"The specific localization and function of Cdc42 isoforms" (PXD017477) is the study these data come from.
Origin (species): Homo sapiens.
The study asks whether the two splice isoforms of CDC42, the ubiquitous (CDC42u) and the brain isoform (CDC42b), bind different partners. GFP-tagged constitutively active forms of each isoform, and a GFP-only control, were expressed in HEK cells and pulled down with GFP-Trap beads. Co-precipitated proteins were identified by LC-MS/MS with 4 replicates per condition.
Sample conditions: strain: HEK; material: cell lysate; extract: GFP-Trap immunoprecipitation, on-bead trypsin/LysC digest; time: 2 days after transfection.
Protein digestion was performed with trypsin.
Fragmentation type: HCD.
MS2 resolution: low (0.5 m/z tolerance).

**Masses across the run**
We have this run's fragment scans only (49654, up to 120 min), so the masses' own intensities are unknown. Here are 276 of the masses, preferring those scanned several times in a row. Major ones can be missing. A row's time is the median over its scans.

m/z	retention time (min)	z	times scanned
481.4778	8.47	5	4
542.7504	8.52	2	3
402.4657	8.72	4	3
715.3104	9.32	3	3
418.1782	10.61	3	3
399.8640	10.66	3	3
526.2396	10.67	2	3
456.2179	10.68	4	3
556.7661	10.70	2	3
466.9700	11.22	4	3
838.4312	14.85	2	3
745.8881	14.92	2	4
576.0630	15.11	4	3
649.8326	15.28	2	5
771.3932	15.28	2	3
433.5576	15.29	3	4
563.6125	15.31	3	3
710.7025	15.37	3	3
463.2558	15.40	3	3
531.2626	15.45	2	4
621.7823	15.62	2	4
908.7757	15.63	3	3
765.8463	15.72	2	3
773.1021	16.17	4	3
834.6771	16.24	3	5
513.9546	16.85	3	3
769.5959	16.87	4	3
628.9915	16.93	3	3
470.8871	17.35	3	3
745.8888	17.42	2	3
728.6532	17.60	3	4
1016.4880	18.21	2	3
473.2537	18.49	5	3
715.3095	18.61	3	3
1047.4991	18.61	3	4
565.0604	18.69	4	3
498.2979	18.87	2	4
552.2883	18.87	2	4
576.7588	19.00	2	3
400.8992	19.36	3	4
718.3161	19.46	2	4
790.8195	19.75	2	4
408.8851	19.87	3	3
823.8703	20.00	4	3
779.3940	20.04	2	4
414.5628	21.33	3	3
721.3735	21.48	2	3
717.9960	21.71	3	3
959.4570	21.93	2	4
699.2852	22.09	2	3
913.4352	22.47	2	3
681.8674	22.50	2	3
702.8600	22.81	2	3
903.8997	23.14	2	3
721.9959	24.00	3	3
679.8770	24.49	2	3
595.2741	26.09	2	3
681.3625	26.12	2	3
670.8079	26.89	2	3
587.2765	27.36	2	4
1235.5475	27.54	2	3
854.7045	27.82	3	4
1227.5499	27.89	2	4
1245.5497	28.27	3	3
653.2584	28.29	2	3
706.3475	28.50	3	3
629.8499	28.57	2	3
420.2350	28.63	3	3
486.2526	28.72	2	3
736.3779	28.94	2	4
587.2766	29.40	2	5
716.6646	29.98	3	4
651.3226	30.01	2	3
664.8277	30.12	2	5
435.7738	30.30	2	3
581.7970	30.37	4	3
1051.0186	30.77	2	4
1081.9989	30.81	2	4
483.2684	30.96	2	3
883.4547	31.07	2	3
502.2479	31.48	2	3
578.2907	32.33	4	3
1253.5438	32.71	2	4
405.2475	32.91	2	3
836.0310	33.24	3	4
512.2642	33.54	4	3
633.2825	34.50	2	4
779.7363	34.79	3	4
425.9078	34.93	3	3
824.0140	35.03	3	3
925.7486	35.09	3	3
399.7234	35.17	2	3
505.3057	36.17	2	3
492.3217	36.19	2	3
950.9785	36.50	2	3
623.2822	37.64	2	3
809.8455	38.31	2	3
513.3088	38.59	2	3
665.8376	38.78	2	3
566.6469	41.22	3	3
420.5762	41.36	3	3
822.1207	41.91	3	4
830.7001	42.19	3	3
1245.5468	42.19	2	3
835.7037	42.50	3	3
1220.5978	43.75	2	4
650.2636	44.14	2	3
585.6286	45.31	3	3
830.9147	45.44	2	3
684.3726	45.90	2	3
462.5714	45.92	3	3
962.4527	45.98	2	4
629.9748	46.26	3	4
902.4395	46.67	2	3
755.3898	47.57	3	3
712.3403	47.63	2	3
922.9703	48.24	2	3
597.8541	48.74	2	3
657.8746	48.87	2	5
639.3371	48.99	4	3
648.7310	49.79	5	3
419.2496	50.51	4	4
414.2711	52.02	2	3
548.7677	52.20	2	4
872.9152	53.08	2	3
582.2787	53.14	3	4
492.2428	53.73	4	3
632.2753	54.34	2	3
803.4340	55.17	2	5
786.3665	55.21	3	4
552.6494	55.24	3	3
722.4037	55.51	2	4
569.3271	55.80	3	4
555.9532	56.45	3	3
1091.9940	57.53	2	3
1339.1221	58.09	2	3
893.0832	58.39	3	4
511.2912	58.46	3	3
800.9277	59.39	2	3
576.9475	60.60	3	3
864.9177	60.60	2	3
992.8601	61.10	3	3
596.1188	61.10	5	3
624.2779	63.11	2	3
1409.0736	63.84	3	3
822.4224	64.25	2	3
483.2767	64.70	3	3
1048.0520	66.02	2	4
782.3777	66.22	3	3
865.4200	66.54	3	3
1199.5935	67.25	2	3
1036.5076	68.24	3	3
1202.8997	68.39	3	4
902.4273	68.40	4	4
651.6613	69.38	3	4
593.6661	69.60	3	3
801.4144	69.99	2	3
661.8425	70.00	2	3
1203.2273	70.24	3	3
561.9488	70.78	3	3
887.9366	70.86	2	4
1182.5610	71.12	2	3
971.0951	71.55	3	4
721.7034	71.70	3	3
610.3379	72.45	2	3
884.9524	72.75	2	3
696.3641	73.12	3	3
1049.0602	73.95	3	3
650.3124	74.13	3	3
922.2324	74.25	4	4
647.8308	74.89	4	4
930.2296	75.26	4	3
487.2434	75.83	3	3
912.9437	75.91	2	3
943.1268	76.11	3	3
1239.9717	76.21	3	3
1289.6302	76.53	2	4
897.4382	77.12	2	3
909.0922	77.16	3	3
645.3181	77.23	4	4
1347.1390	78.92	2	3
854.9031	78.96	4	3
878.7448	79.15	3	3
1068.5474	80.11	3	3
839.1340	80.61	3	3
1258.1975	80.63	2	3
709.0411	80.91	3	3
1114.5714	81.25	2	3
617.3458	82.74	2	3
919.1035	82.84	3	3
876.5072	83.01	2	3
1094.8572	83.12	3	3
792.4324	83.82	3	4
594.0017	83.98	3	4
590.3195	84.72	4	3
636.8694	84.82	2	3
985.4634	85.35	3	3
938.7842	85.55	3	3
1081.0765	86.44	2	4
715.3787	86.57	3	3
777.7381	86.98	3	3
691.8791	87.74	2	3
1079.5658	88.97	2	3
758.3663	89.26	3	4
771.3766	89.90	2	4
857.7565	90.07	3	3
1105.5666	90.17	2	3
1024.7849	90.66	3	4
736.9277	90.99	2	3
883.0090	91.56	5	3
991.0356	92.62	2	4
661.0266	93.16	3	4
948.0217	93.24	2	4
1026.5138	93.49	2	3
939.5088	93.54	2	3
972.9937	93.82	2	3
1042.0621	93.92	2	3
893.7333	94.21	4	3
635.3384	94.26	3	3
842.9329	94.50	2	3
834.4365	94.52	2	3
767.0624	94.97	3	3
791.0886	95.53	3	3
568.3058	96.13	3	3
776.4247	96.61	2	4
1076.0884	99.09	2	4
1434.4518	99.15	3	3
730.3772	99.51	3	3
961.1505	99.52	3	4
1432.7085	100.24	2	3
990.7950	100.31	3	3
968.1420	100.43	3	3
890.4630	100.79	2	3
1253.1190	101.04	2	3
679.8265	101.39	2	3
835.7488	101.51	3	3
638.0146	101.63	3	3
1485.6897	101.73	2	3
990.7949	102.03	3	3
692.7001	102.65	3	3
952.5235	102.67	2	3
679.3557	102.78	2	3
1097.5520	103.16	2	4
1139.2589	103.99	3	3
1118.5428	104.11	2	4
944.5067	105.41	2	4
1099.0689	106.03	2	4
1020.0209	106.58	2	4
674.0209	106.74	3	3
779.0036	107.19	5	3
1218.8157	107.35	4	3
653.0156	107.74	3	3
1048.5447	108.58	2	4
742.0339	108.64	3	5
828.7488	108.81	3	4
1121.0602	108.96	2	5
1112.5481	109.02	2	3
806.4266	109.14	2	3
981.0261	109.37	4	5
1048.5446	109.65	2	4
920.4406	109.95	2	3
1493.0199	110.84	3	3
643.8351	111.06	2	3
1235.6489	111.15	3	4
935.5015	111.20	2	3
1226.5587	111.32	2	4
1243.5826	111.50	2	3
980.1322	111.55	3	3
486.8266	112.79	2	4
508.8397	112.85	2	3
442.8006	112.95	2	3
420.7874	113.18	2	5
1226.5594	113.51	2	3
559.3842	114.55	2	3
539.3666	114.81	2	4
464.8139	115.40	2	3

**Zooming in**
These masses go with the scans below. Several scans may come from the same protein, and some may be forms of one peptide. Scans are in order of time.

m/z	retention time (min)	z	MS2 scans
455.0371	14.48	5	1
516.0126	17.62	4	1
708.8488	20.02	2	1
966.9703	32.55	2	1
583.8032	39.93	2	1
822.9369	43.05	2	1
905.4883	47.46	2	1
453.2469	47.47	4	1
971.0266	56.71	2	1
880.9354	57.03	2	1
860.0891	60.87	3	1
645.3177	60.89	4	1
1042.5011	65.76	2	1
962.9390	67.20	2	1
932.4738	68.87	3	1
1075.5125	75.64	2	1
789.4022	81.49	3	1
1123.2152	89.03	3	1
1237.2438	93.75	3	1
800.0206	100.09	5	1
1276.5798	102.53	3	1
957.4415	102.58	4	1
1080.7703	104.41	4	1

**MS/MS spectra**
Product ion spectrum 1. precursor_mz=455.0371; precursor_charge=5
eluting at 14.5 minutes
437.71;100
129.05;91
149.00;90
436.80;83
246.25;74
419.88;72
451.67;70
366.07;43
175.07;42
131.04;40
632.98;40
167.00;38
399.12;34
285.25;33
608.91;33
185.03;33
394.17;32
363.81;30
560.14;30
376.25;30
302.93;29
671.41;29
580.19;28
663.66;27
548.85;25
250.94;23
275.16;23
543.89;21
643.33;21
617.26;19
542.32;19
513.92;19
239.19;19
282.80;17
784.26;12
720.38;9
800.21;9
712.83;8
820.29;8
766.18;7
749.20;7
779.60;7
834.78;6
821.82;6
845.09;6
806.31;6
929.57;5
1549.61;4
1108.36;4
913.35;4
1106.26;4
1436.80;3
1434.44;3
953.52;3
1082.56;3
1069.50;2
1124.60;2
What it could be: not identified

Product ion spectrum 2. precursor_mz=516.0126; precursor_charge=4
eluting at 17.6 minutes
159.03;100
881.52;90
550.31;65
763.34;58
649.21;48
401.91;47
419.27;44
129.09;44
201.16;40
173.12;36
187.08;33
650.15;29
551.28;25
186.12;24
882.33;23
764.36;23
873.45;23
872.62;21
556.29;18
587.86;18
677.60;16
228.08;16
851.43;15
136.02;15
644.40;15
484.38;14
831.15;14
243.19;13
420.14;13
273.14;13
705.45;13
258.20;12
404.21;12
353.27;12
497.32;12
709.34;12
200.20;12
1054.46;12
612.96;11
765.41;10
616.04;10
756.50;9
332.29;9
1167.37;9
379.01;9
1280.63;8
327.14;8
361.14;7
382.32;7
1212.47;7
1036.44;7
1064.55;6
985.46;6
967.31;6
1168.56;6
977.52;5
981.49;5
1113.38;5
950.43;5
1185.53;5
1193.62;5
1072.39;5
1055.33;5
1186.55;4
What it could be: {"ISVTNEHSESTLNVMSGKK": "firm, 99%"}
Interpreted peaks:
332.29 → y3+
419.27 → y4+
550.31 → y5+
763.34 → y7+
977.52 → y9+
1064.55 → y10+
1193.62 → y11+
1280.63 → y12+
709.34 → y13++
831.15 → y15++
881.52 → y16++
201.16 → b2+
644.40 → b6+
1185.53 → b11+
756.50 → b14++
129.09 → y1-H2O+
872.62 → y16-H2O++
497.32 → b5-H2O+
851.43 → b8-NH3+
173.12 → a2+
258.20 → y2-NH3+ or b5++
420.14 → y4+ isotope
551.28 → y5+ isotope
1186.55 → b11+ isotope

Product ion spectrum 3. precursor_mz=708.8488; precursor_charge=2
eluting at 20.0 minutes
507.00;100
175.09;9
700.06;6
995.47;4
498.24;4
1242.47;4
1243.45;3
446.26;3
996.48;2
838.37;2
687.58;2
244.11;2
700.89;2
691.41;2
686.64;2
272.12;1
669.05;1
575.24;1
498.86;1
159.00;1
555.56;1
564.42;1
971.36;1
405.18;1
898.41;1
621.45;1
What it could be: {"GTMDPALREAAER": "firm, 99%"}
Interpreted peaks:
175.09 → y1+
446.26 → y4+
575.24 → y5+
507.00 → y9++
1242.47 → b12+
995.47 → y9-NH3+
272.12 → b3-H2O+
700.06 → precursor-H2O++
996.48 → y9-NH3+ isotope
1243.45 → b12+ isotope

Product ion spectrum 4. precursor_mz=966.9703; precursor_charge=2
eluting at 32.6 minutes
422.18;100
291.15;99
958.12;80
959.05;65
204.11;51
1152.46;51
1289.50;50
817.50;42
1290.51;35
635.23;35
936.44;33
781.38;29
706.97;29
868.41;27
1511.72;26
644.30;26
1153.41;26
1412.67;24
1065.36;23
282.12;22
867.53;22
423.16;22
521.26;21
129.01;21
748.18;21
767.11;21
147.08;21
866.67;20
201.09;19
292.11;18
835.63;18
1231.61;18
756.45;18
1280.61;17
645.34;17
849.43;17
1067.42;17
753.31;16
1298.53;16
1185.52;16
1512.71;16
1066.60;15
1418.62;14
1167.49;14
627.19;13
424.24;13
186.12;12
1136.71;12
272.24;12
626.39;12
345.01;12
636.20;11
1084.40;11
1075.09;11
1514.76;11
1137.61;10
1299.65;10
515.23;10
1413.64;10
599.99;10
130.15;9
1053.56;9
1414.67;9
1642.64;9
Relative to scan 2, the neutral mass is about 128.10 Da lighter. The peaks in common include that scan's b2+, b6+, b11+ and b14++. Shifted by that mass: scan 2's y3+ to 204.11 (y2+ here), y4+ to 291.15 (y3+ here), y5+ to 422.18 (y4+ here), y7+ to 635.23 (y6+ here), y9+ to 849.43 (y8+ here).
What it could be: {"ISVTNEHSESTLNVMSGK": "firm, 99%"}
Interpreted peaks:
147.08 → y1+
204.11 → y2+
291.15 → y3+
422.18 → y4+
521.26 → y5+
635.23 → y6+
849.43 → y8+
936.44 → y9+
1065.36 → y10+
1152.46 → y11+
1289.50 → y12+
1418.62 → y13+
767.11 → y14++
817.50 → y15++
201.09 → b2+
515.23 → b5+
644.30 → b6+
781.38 → b7+
868.41 → b8+
1084.40 → b10+
1185.52 → b11+
1298.53 → b12+
1412.67 → b13+
706.97 → b13++
1511.72 → b14+
756.45 → b14++
1642.64 → b15+
129.01 → y1-H2O+
186.12 → y2-H2O+
282.12 → b3-H2O+
626.39 → b6-H2O+
627.19 → b6-NH3+
1067.42 → b10-NH3+
1167.49 → b11-H2O+
1280.61 → b12-H2O+
272.24 → a3+
753.31 → a7+
958.12 → precursor-H2O++
423.16 → y4+ isotope
636.20 → y6+ isotope
1153.41 → y11+ isotope
1290.51 → y12+ isotope
1299.65 → b12+ isotope
1413.64 → b13+ isotope
1512.71 → b14+ isotope

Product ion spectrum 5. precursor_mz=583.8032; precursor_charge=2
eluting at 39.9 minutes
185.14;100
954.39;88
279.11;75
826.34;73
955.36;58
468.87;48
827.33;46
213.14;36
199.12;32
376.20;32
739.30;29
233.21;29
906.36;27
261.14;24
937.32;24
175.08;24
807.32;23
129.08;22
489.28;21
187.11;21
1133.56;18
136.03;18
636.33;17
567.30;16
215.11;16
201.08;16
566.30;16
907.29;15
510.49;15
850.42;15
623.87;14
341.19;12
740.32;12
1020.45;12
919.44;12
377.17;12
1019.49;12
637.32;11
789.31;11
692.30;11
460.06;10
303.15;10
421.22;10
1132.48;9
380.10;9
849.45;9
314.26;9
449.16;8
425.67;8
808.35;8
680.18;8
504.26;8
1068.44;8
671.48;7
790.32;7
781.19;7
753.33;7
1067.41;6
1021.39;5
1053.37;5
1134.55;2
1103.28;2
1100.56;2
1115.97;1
What it could be: {"VIQSCFLSNR": "good, 90%"}
Interpreted peaks:
175.08 → y1+
376.20 → y3+
489.28 → y4+
636.33 → y5+
739.30 → y6+
826.34 → y7+
954.39 → y8+
1067.41 → y9+
213.14 → b2+
341.19 → b3+
468.87 → y8-H2O++
185.14 → a2+
850.42 → a8+
377.17 → y3+ isotope
740.32 → y6+ isotope
827.33 → y7+ isotope
955.36 → y8+ isotope

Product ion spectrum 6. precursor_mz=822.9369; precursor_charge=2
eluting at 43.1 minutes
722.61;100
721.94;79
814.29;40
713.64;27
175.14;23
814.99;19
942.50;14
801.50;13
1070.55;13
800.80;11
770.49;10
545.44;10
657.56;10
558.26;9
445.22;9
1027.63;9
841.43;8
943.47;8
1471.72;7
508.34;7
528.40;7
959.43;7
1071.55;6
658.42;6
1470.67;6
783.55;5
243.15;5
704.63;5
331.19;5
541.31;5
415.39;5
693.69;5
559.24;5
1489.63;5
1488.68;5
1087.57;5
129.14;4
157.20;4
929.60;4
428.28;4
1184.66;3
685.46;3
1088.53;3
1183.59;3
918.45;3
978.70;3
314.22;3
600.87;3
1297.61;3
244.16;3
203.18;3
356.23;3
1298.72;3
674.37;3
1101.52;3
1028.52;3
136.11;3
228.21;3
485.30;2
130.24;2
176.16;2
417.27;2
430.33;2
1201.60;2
What it could be: {"SDQNLQTALELTRR": "firm, 99%"}
Interpreted peaks:
545.44 → y4+
674.37 → y5+
959.43 → y8+
1087.57 → y9+
600.87 → y10++
721.94 → y12++
203.18 → b2+
445.22 → b4+
558.26 → b5+
1470.67 → b13+
157.20 → y1-H2O+
415.39 → y3-NH3+
528.40 → y4-NH3+
942.50 → y8-NH3+
1070.55 → y9-NH3+
1183.59 → y10-NH3+
428.28 → b4-NH3+
541.31 → b5-NH3+
417.27 → a4+
175.14 → y1+ or a2+
657.56 → y5-NH3+ or y11++
841.43 → b8-NH3+ or y7-NH3+
814.29 → precursor-H2O++
1071.55 → y9-NH3+ isotope
1088.53 → y9+ isotope

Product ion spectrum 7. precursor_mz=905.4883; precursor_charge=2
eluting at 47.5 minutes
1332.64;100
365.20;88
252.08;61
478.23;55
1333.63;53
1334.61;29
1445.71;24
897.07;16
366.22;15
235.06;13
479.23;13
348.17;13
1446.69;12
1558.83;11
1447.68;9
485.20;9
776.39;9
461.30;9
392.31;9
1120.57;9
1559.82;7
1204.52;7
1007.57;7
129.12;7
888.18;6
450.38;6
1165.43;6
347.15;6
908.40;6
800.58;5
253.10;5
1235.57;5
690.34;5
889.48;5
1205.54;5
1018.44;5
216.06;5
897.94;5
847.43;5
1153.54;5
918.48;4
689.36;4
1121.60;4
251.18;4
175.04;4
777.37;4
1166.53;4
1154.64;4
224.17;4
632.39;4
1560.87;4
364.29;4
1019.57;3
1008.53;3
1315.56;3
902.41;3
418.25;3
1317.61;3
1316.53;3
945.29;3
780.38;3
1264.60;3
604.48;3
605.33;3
What it could be: {"NHLLPDIVTCVQSSRK": "good, 90%"}
Interpreted peaks:
605.33 → y5+
908.40 → y8+
1007.57 → y9+
1120.57 → y10+
1235.57 → y11+
1332.64 → y12+
1445.71 → y13+
1558.83 → y14+
252.08 → b2+
365.20 → b3+
478.23 → b4+
690.34 → b6+
902.41 → b8+
129.12 → y1-H2O+
235.06 → b2-NH3+
347.15 → b3-H2O+
348.17 → b3-NH3+
461.30 → b4-NH3+
224.17 → a2+
450.38 → a4+
366.22 → b3+ isotope
479.23 → b4+ isotope
1008.53 → y9+ isotope
1121.60 → y10+ isotope
1446.69 → y13+ isotope
1559.82 → y14+ isotope

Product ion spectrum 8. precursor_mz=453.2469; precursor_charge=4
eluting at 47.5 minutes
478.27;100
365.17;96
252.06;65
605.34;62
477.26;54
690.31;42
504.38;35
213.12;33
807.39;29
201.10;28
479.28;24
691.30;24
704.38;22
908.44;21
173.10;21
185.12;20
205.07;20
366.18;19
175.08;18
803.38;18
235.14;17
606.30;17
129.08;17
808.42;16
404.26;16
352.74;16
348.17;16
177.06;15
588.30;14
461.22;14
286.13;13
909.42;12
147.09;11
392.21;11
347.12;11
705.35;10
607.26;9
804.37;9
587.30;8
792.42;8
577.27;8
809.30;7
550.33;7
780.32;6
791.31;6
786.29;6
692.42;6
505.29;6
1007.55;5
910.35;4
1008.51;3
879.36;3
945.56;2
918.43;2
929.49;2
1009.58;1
The same neutral mass as scan 7, at another charge and at about the same time. Shared peaks include scan 7's b2+, b3+, b4+, b6+, y5+, y8+ and y9+.
What it could be: {"NHLLPDIVTCVQSSRK": "good, 90%"}
Interpreted peaks:
147.09 → y1+
477.26 → y4+
605.34 → y5+
704.38 → y6+
352.74 → y6++
807.39 → y7+
404.26 → y7++
908.44 → y8+
1007.55 → y9+
504.38 → y9++
252.06 → b2+
365.17 → b3+
478.27 → b4+
690.31 → b6+
803.38 → b7+
129.08 → y1-H2O+
286.13 → y2-NH3+
587.30 → y5-H2O+
588.30 → y5-NH3+
235.14 → b2-NH3+
347.12 → b3-H2O+
348.17 → b3-NH3+
461.22 → b4-NH3+
366.18 → b3+ isotope
479.28 → b4+ isotope
606.30 → y5+ isotope
691.30 → b6+ isotope
705.35 → y6+ isotope
804.37 → b7+ isotope
808.42 → y7+ isotope
909.42 → y8+ isotope
1008.51 → y9+ isotope

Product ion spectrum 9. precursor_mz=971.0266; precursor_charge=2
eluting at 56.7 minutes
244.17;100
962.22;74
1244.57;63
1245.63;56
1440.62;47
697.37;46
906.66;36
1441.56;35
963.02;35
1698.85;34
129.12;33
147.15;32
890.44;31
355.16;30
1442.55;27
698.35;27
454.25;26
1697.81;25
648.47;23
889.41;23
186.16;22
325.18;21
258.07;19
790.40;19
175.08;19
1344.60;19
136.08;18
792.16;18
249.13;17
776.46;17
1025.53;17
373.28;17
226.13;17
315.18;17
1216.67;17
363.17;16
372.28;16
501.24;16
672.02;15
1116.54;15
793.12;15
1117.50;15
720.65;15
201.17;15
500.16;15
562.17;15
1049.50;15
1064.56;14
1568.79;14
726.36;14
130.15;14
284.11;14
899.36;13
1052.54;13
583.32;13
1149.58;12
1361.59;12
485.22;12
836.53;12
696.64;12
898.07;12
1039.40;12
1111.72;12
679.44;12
What it could be: {"EIRDLYVNIQPVQEPK": "firm, 99%"}
Interpreted peaks:
147.15 → y1+
244.17 → y2+
373.28 → y3+
501.24 → y4+
697.37 → y6+
1052.54 → y9+
1698.85 → y14+
906.66 → y15++
790.40 → b6+
889.41 → b7+
1116.54 → b9+
1244.57 → b10+
1440.62 → b12+
1568.79 → b13+
1697.81 → b14+
129.12 → y1-H2O+
226.13 → y2-H2O+
355.16 → y3-H2O+
583.32 → y5-NH3+
962.22 → precursor-H2O++
136.08 → imm Y
698.35 → y6+ isotope
1245.63 → b10+ isotope
1441.56 → b12+ isotope

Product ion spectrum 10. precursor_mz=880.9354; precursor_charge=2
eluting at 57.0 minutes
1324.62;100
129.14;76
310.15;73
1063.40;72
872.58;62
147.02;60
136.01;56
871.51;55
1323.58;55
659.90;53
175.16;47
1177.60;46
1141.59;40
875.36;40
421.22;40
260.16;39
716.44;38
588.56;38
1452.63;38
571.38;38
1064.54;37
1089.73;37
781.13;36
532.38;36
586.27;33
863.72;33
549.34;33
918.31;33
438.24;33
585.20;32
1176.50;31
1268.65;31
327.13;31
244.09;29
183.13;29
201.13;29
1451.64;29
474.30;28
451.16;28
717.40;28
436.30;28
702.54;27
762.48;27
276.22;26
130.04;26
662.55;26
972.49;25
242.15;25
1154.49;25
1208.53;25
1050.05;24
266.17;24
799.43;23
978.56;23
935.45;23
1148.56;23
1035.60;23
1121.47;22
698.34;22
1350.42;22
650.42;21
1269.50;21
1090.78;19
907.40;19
What it could be: {"SQTRDEFAQLFQYK": "firm, 99%"}
Interpreted peaks:
147.02 → y1+
310.15 → y2+
438.24 → y3+
585.20 → y4+
698.34 → y5+
935.45 → b8+
1063.40 → b9+
532.38 → b9++
1176.50 → b10+
1323.58 → b11+
662.55 → b11++
1451.64 → b12+
129.14 → y1-H2O+
918.31 → b8-NH3+
907.40 → a8+
1148.56 → a10+
136.01 → imm Y
1064.54 → b9+ isotope

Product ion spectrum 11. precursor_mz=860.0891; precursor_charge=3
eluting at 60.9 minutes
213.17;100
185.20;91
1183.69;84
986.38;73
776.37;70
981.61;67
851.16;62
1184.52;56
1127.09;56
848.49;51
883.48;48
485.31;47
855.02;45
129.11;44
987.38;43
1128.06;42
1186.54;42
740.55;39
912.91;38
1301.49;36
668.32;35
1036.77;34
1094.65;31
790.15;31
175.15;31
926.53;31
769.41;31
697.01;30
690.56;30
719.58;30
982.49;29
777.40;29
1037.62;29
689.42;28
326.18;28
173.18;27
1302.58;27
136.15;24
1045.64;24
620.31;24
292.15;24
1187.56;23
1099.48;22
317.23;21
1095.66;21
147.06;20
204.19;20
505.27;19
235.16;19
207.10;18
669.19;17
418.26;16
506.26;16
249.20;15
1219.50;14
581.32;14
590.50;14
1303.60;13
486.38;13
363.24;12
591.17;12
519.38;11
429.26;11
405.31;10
What it could be: {"LVLYQHWSLHDSLCNTSYTAAR": "good, 90%"}
Interpreted peaks:
175.15 → y1+
317.23 → y3+
418.26 → y4+
581.32 → y5+
668.32 → y6+
769.41 → y7+
883.48 → y8+
986.38 → y9+
1099.48 → y10+
1186.54 → y11+
1301.49 → y12+
776.37 → y14++
912.91 → y16++
981.61 → y17++
1045.64 → y18++
1127.09 → y19++
1183.69 → y20++
213.17 → b2+
326.18 → b3+
697.01 → b11++
740.55 → b12++
848.49 → b14++
185.20 → a2+
136.15 → imm Y
669.19 → y6+ isotope
987.38 → y9+ isotope
1187.56 → y11+ isotope
1302.58 → y12+ isotope

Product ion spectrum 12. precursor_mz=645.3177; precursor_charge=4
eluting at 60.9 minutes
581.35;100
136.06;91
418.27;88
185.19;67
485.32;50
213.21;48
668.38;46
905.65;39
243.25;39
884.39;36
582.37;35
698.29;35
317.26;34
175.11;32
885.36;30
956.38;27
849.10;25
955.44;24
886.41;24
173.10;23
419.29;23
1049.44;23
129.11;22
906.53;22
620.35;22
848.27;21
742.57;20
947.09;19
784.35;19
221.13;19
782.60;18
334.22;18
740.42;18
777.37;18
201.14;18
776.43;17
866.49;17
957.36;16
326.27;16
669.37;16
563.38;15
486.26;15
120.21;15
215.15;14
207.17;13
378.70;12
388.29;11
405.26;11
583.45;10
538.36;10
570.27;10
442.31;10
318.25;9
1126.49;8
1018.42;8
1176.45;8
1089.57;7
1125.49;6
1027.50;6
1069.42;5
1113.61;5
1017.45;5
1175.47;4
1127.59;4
Same neutral mass as scan 11, at another charge and at about the same time. Recurring here: scan 11's b3+, b12++, y1+, y3+, y4+, y5+, y6+ and y14++.
What it could be: {"LVLYQHWSLHDSLCNTSYTAAR": "good, 90%"}
Interpreted peaks:
175.11 → y1+
317.26 → y3+
418.27 → y4+
581.35 → y5+
668.38 → y6+
442.31 → y8++
776.43 → y14++
213.21 → b2+
326.27 → b3+
1027.50 → b8+
740.42 → b12++
905.65 → b15++
956.38 → b16++
563.38 → y5-H2O+
866.49 → y8-NH3+
947.09 → b16-H2O++
185.19 → a2+
136.06 → imm Y
419.29 → y4+ isotope
582.37 → y5+ isotope
669.37 → y6+ isotope

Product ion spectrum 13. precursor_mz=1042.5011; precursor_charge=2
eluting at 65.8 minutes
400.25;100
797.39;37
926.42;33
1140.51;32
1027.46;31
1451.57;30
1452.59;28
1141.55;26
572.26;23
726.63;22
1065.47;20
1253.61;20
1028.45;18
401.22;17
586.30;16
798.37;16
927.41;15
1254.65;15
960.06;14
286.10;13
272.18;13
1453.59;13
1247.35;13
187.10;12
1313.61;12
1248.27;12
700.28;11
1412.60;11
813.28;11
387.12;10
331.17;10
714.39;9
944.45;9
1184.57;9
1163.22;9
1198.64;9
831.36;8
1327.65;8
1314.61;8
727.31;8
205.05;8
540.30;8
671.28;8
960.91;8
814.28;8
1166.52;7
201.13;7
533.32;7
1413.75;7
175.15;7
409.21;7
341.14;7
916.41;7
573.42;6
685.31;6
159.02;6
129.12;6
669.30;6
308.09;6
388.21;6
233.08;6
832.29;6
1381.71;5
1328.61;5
What it could be: {"TMGFCYQILTEPNADPRK": "good, 90%"}
Interpreted peaks:
400.25 → y3+
586.30 → y5+
700.28 → y6+
797.39 → y7+
926.42 → y8+
1027.46 → y9+
1140.51 → y10+
1253.61 → y11+
1381.71 → y12+
233.08 → b2+
540.30 → b5+
831.36 → b7+
944.45 → b8+
129.12 → y1-H2O+
286.10 → y2-NH3+
272.18 → b3-H2O+
685.31 → b6-H2O+
813.28 → b7-H2O+
205.05 → a2+
409.21 → a4+
916.41 → a8+
401.22 → y3+ isotope
798.37 → y7+ isotope
832.29 → b7+ isotope
1028.45 → y9+ isotope
1141.55 → y10+ isotope
1254.65 → y11+ isotope

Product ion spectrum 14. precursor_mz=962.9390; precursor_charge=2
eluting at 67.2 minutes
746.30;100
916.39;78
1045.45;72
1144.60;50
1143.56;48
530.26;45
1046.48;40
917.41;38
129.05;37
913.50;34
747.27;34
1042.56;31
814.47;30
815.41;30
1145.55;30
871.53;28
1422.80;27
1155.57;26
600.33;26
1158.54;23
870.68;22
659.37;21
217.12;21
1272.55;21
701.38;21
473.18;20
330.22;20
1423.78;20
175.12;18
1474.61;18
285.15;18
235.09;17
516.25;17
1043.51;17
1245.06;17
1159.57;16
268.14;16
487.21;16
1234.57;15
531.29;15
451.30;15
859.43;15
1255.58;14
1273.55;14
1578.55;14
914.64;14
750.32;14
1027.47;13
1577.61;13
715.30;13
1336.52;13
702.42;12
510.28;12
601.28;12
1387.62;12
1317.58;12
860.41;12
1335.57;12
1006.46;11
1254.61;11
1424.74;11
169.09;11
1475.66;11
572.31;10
What it could be: {"FSLCSDNLEGISEGPSNR": "good, 90%"}
Interpreted peaks:
175.12 → y1+
473.18 → y4+
530.26 → y5+
659.37 → y6+
746.30 → y7+
859.43 → y8+
916.39 → y9+
1045.45 → y10+
1158.54 → y11+
1272.55 → y12+
1387.62 → y13+
1474.61 → y14+
1577.61 → y15+
235.09 → b2+
451.30 → b4+
1027.47 → y10-H2O+
1254.61 → y12-H2O+
1255.58 → y12-NH3+
217.12 → b2-H2O+
330.22 → b3-H2O+
750.32 → b7-NH3+
510.28 → a5+
531.29 → y5+ isotope
747.27 → y7+ isotope
917.41 → y9+ isotope
1046.48 → y10+ isotope
1159.57 → y11+ isotope
1273.55 → y12+ isotope
1475.66 → y14+ isotope
1578.55 → y15+ isotope

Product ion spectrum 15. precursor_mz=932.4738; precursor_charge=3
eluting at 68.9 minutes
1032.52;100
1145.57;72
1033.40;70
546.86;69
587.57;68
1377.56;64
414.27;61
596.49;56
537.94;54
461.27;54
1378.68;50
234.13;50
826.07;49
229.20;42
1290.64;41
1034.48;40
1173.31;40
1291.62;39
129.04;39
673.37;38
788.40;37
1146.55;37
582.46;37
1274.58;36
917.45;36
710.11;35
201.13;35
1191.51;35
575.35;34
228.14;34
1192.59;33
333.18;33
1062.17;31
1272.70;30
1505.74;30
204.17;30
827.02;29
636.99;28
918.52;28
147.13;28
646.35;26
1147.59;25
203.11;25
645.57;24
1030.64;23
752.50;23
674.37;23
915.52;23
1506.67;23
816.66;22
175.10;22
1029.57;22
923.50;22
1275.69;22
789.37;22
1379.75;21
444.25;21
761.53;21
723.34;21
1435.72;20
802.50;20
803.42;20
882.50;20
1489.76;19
What it could be: {"EVVKHPSVESVVQCEIDEDVIQVSK": "good, 90%"}
Interpreted peaks:
147.13 → y1+
234.13 → y2+
333.18 → y3+
461.27 → y4+
673.37 → y6+
788.40 → y7+
917.45 → y8+
1032.52 → y9+
1145.57 → y10+
1274.58 → y11+
1377.56 → y12+
1505.74 → y13+
546.86 → b10++
1191.51 → b11+
596.49 → b11++
1290.64 → b12+
646.35 → b12++
710.11 → b13++
761.53 → b14++
826.07 → b15++
882.50 → b16++
1062.17 → b19++
129.04 → y1-H2O+
444.25 → y4-NH3+
636.99 → b12-H2O++
752.50 → b14-H2O++
201.13 → a2+
1272.70 → b23-H2O++ or b12-H2O+
789.37 → y7+ isotope
1033.40 → y9+ isotope
1146.55 → y10+ isotope
1275.69 → y11+ isotope
1291.62 → b12+ isotope
1378.68 → y12+ isotope
1506.67 → y13+ isotope

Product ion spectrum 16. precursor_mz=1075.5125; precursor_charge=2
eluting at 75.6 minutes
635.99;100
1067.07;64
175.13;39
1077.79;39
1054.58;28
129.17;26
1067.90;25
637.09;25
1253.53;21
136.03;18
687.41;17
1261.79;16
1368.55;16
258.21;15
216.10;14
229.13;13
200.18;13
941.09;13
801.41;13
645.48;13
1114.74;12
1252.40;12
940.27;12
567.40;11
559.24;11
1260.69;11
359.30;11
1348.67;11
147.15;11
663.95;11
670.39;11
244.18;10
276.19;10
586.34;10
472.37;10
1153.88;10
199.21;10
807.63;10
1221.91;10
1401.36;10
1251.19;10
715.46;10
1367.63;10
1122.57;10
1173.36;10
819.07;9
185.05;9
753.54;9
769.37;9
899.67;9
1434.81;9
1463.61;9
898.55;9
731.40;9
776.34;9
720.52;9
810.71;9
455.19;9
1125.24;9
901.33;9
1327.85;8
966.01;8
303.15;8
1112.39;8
What it could be: {"SNCM[+15.9949]D[-18.0106]CLDRTNVIQSLLAR": "speculative, 30%"}
Interpreted peaks:
175.13 → y1+
359.30 → y3+
472.37 → y4+
559.24 → y5+
687.41 → y6+
899.67 → y8+
1114.74 → y10+
635.99 → y11++
801.41 → y14++
1463.61 → b13+
229.13 → y2-NH3+
670.39 → y6-NH3+
185.05 → b2-NH3+

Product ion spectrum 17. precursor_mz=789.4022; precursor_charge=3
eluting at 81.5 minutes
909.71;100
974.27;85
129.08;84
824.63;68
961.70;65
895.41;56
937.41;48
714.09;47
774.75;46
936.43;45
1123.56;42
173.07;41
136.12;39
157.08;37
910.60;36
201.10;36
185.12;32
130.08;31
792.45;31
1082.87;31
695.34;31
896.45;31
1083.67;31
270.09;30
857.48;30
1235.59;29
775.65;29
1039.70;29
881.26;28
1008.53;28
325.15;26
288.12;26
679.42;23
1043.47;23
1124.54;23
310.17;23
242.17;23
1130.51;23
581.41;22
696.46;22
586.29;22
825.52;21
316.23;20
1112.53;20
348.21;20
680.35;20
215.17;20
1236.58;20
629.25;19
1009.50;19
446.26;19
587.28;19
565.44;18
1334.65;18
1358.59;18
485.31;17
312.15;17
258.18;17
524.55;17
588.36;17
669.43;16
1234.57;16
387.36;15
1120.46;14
What it could be: {"ITREEVEGESLDLCLQQLYK": "good, 90%"}
Interpreted peaks:
310.17 → y2+
679.42 → y5+
792.45 → y6+
895.41 → y7+
1008.53 → y8+
1123.56 → y9+
215.17 → b2+
629.25 → b5+
857.48 → b7+
1043.47 → b9+
1130.51 → b10+
1358.59 → b12+
129.08 → y1-H2O+
1112.53 → b10-H2O+
136.12 → imm Y
896.45 → y7+ isotope
1009.50 → y8+ isotope
1124.54 → y9+ isotope

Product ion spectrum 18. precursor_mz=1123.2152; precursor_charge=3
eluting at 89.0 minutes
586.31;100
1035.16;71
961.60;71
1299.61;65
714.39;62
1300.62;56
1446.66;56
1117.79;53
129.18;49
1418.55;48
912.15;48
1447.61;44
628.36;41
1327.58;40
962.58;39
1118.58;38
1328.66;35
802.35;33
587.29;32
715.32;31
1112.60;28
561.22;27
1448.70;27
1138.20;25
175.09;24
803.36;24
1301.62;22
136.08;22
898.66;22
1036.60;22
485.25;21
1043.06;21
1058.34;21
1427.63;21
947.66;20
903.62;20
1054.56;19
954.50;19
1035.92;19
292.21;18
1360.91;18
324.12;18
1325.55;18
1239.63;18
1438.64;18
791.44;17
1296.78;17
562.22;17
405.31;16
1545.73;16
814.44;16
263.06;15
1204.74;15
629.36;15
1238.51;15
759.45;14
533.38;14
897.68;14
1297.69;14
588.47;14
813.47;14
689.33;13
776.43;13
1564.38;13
What it could be: {"KIYKDQMEYMLQNHVFPLFSSELGYMR": "good, 90%"}
Interpreted peaks:
175.09 → y1+
1299.61 → y11+
1446.66 → y12+
1545.73 → y13+
1296.78 → y21++
1360.91 → y22++
1418.55 → y23++
1043.06 → y25+++
405.31 → b3+
533.38 → b4+
776.43 → b6+
1036.60 → b8+
912.15 → b14++
961.60 → b15++
1035.16 → b16++
759.45 → b6-NH3+
1204.74 → b19-H2O++
136.08 → imm Y
1447.61 → y12+ isotope

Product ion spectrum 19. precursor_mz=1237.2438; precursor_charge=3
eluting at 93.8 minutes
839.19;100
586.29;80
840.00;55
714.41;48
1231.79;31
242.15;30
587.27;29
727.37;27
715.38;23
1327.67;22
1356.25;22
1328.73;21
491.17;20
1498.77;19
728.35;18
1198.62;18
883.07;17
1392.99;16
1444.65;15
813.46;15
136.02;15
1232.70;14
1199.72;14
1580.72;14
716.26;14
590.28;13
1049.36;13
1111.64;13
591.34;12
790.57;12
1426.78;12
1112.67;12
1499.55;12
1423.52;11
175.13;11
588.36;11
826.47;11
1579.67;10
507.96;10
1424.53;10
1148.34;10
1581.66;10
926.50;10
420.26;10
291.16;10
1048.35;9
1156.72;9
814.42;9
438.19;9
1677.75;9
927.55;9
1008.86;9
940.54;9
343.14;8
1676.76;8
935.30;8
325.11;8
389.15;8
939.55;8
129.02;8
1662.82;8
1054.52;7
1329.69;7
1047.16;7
What it could be: {"[Acetyl]-AQFDTEYQRLEASYSDSPPGEEDLLVHVAEGSK": "good, 90%"}
Interpreted peaks:
291.16 → y3+
420.26 → y4+
491.17 → y5+
590.28 → y6+
727.37 → y7+
826.47 → y8+
939.55 → y9+
1579.67 → y15+
790.57 → y15++
1676.76 → y16+
839.19 → y16++
242.15 → b2+
389.15 → b3+
1423.52 → b11+
129.02 → y1-H2O+
1198.62 → b21-H2O++
136.02 → imm Y
1424.53 → b11+ isotope
1677.75 → y16+ isotope

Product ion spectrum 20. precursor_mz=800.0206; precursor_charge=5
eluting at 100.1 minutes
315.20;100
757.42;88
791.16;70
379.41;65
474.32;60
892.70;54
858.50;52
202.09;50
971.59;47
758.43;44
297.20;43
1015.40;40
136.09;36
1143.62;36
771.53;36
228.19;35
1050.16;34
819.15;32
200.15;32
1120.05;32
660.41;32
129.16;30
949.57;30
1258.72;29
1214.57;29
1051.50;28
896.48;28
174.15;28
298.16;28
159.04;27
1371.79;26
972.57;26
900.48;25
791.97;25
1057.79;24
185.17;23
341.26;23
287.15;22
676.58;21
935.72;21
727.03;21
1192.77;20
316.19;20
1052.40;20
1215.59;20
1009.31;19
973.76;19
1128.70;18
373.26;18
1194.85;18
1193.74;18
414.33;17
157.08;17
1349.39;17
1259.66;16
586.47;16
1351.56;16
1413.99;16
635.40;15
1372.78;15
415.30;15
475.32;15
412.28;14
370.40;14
What it could be: {"NSLVGPAWQTGLHHLAGPVYIFAITHSLEQPWTTPR picked at isotope +1": "good, 90%"}
Interpreted peaks:
373.26 → y3+
474.32 → y4+
660.41 → y5+
757.42 → y6+
379.41 → y6++
1214.57 → y10+
1351.56 → y11+
676.58 → y11++
727.03 → y12++
819.15 → y14++
892.70 → y15++
1128.70 → y19++
1192.77 → y21++
1057.79 → y28+++
1143.62 → y30+++
1194.85 → y32+++
202.09 → b2+
315.20 → b3+
414.33 → b4+
1050.16 → b20++
157.08 → y1-H2O+
185.17 → b2-NH3+
297.20 → b3-H2O+
174.15 → a2+
287.15 → a3+
136.09 → imm Y
159.04 → imm W
475.32 → y4+ isotope
758.43 → y6+ isotope

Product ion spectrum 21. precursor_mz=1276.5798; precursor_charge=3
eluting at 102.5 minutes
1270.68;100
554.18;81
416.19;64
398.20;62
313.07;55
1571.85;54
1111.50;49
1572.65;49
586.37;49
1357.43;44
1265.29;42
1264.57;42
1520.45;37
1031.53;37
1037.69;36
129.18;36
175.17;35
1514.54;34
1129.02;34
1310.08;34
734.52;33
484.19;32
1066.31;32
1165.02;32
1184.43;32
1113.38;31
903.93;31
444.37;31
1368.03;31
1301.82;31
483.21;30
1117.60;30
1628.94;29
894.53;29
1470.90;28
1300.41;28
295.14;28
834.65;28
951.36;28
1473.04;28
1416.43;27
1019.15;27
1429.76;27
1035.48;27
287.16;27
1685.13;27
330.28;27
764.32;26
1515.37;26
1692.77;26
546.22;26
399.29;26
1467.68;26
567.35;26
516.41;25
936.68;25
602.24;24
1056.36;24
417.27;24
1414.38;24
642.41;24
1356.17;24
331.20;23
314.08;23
What it could be: {"EGSGIGAIDSNLDWSHN[Deamidated]FTNMLGYTDHQFTELTR": "fair, 65%", "EGSGIGAIDSNLDWSHNFTN[Deamidated]MLGYTDHQFTELTR": "speculative, 15%"}
Interpreted peaks (best match):
175.17 → y1+
894.53 → y7+
1031.53 → y8+
516.41 → y8++
734.52 → y12++
1037.69 → y17++
1300.41 → y21++
1357.43 → y22++
1414.38 → y23++
1514.54 → y25++
1628.94 → y27++
1692.77 → y29++
1129.02 → y29+++
951.36 → b18++
602.24 → y5-NH3+
313.07 → b4-H2O+
483.21 → b6-H2O+
554.18 → b7-H2O+
444.37 → b5+ or b10++
1467.68 → y12+ or b27++
1270.68 → precursor-H2O+++

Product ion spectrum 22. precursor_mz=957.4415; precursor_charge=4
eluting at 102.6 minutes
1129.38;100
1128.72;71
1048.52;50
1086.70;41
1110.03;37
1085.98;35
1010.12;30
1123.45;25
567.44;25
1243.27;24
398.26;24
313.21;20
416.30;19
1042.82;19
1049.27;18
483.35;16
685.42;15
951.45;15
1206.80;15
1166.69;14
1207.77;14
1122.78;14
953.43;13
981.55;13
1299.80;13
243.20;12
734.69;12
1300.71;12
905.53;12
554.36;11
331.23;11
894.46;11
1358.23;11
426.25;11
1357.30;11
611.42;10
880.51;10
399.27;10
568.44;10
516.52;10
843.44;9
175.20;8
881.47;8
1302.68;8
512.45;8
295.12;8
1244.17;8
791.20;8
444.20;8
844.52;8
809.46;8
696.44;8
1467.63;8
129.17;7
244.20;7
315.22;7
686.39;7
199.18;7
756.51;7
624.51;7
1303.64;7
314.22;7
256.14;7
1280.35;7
What it could be: {"EGSGIGAIDSNLDWSHNFTNMLGYTDHQFTELTR": "good, 90%"}
Interpreted peaks:
175.20 → y1+
894.46 → y7+
516.52 → y8++
624.51 → y10++
1467.63 → y12+
734.69 → y12++
791.20 → y13++
1206.80 → y20++
1299.80 → y21++
1357.30 → y22++
1010.12 → y25+++
1048.52 → y26+++
1085.98 → y27+++
1128.72 → y29+++
331.23 → b4+
444.20 → b5+
685.42 → b8+
256.14 → b3-H2O+
313.21 → b4-H2O+
426.25 → b5-H2O+
483.35 → b6-H2O+
554.36 → b7-H2O+
416.30 → a5+
686.39 → b8+ isotope

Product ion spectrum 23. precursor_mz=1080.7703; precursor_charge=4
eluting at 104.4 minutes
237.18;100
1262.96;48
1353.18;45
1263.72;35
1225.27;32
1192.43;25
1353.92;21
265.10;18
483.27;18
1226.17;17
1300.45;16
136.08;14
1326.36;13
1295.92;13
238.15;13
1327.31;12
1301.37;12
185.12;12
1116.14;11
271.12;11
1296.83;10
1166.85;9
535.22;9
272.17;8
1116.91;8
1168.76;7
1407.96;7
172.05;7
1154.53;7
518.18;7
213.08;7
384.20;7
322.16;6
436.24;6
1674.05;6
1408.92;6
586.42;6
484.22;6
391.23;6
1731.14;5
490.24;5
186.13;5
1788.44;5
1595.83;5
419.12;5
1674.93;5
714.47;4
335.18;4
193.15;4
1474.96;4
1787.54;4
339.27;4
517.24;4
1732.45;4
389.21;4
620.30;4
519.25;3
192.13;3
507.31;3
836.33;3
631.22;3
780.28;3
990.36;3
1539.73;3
What it could be: no peptide assigned

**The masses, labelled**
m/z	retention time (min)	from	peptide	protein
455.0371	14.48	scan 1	no label	-
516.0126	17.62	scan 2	ISVTNEHSESTLNVMSGKK	PI4KA
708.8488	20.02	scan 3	GTMDPALREAAER	IPO7
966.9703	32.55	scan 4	ISVTNEHSESTLNVMSGK	PI4KA
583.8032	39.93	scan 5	VIQSCFLSNR	PI4KA (or a close relative)
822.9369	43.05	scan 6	SDQNLQTALELTRR	IPO7
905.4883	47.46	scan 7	NHLLPDIVTCVQSSRK	NTPCR
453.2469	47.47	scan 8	NHLLPDIVTCVQSSRK	NTPCR
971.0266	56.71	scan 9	EIRDLYVNIQPVQEPK	RTCA
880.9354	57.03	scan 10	SQTRDEFAQLFQYK	ATG9A
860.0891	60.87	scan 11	LVLYQHWSLHDSLCNTSYTAAR	CDC45
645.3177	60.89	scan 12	LVLYQHWSLHDSLCNTSYTAAR	CDC45
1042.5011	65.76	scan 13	TMGFCYQILTEPNADPRK	IPO7
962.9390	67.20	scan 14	FSLCSDNLEGISEGPSNR	GAPVD1
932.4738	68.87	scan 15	EVVKHPSVESVVQCEIDEDVIQVSK	SRM
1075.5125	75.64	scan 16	SNCM[+15.9949]D[-18.0106]CLDRTNVIQSLLAR (only a guess)	SACM1L, if the peptide is right
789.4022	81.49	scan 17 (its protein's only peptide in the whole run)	ITREEVEGESLDLCLQQLYK	PPM1E (rests on one peptide)
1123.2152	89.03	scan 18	KIYKDQMEYMLQNHVFPLFSSELGYMR	IPO7
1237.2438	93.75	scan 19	[Acetyl]-AQFDTEYQRLEASYSDSPPGEEDLLVHVAEGSK	ATG9A
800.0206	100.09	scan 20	NSLVGPAWQTGLHHLAGPVYIFAITHSLEQPWTTPR picked at isotope +1	TTI2
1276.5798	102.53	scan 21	EGSGIGAIDSNLDWSHN[Deamidated]FTNMLGYTDHQFTELTR (uncertain)	CS, if the peptide is right
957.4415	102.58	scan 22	EGSGIGAIDSNLDWSHNFTNMLGYTDHQFTELTR	CS
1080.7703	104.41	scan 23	no label	-

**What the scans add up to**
- Scans 2, 4 and 5: 3 peptides of Phosphatidylinositol 4-kinase alpha (PI4KA, P42356). These scans cover residues 538-556 and 2077-2086 of its 2102 residues. 1 of the peptides could also come from a close relative.
- Scans 3, 6, 13 and 18: 4 peptides of Importin-7 (IPO7, O95373). These scans cover residues 12-24, 411-428, 447-473 and 490-503 of its 1038 residues.
- Scans 10 and 19: 2 peptides of Autophagy-related protein 9A (ATG9A, Q7Z3C6). These scans cover residues 2-34 and 459-472 of its 839 residues.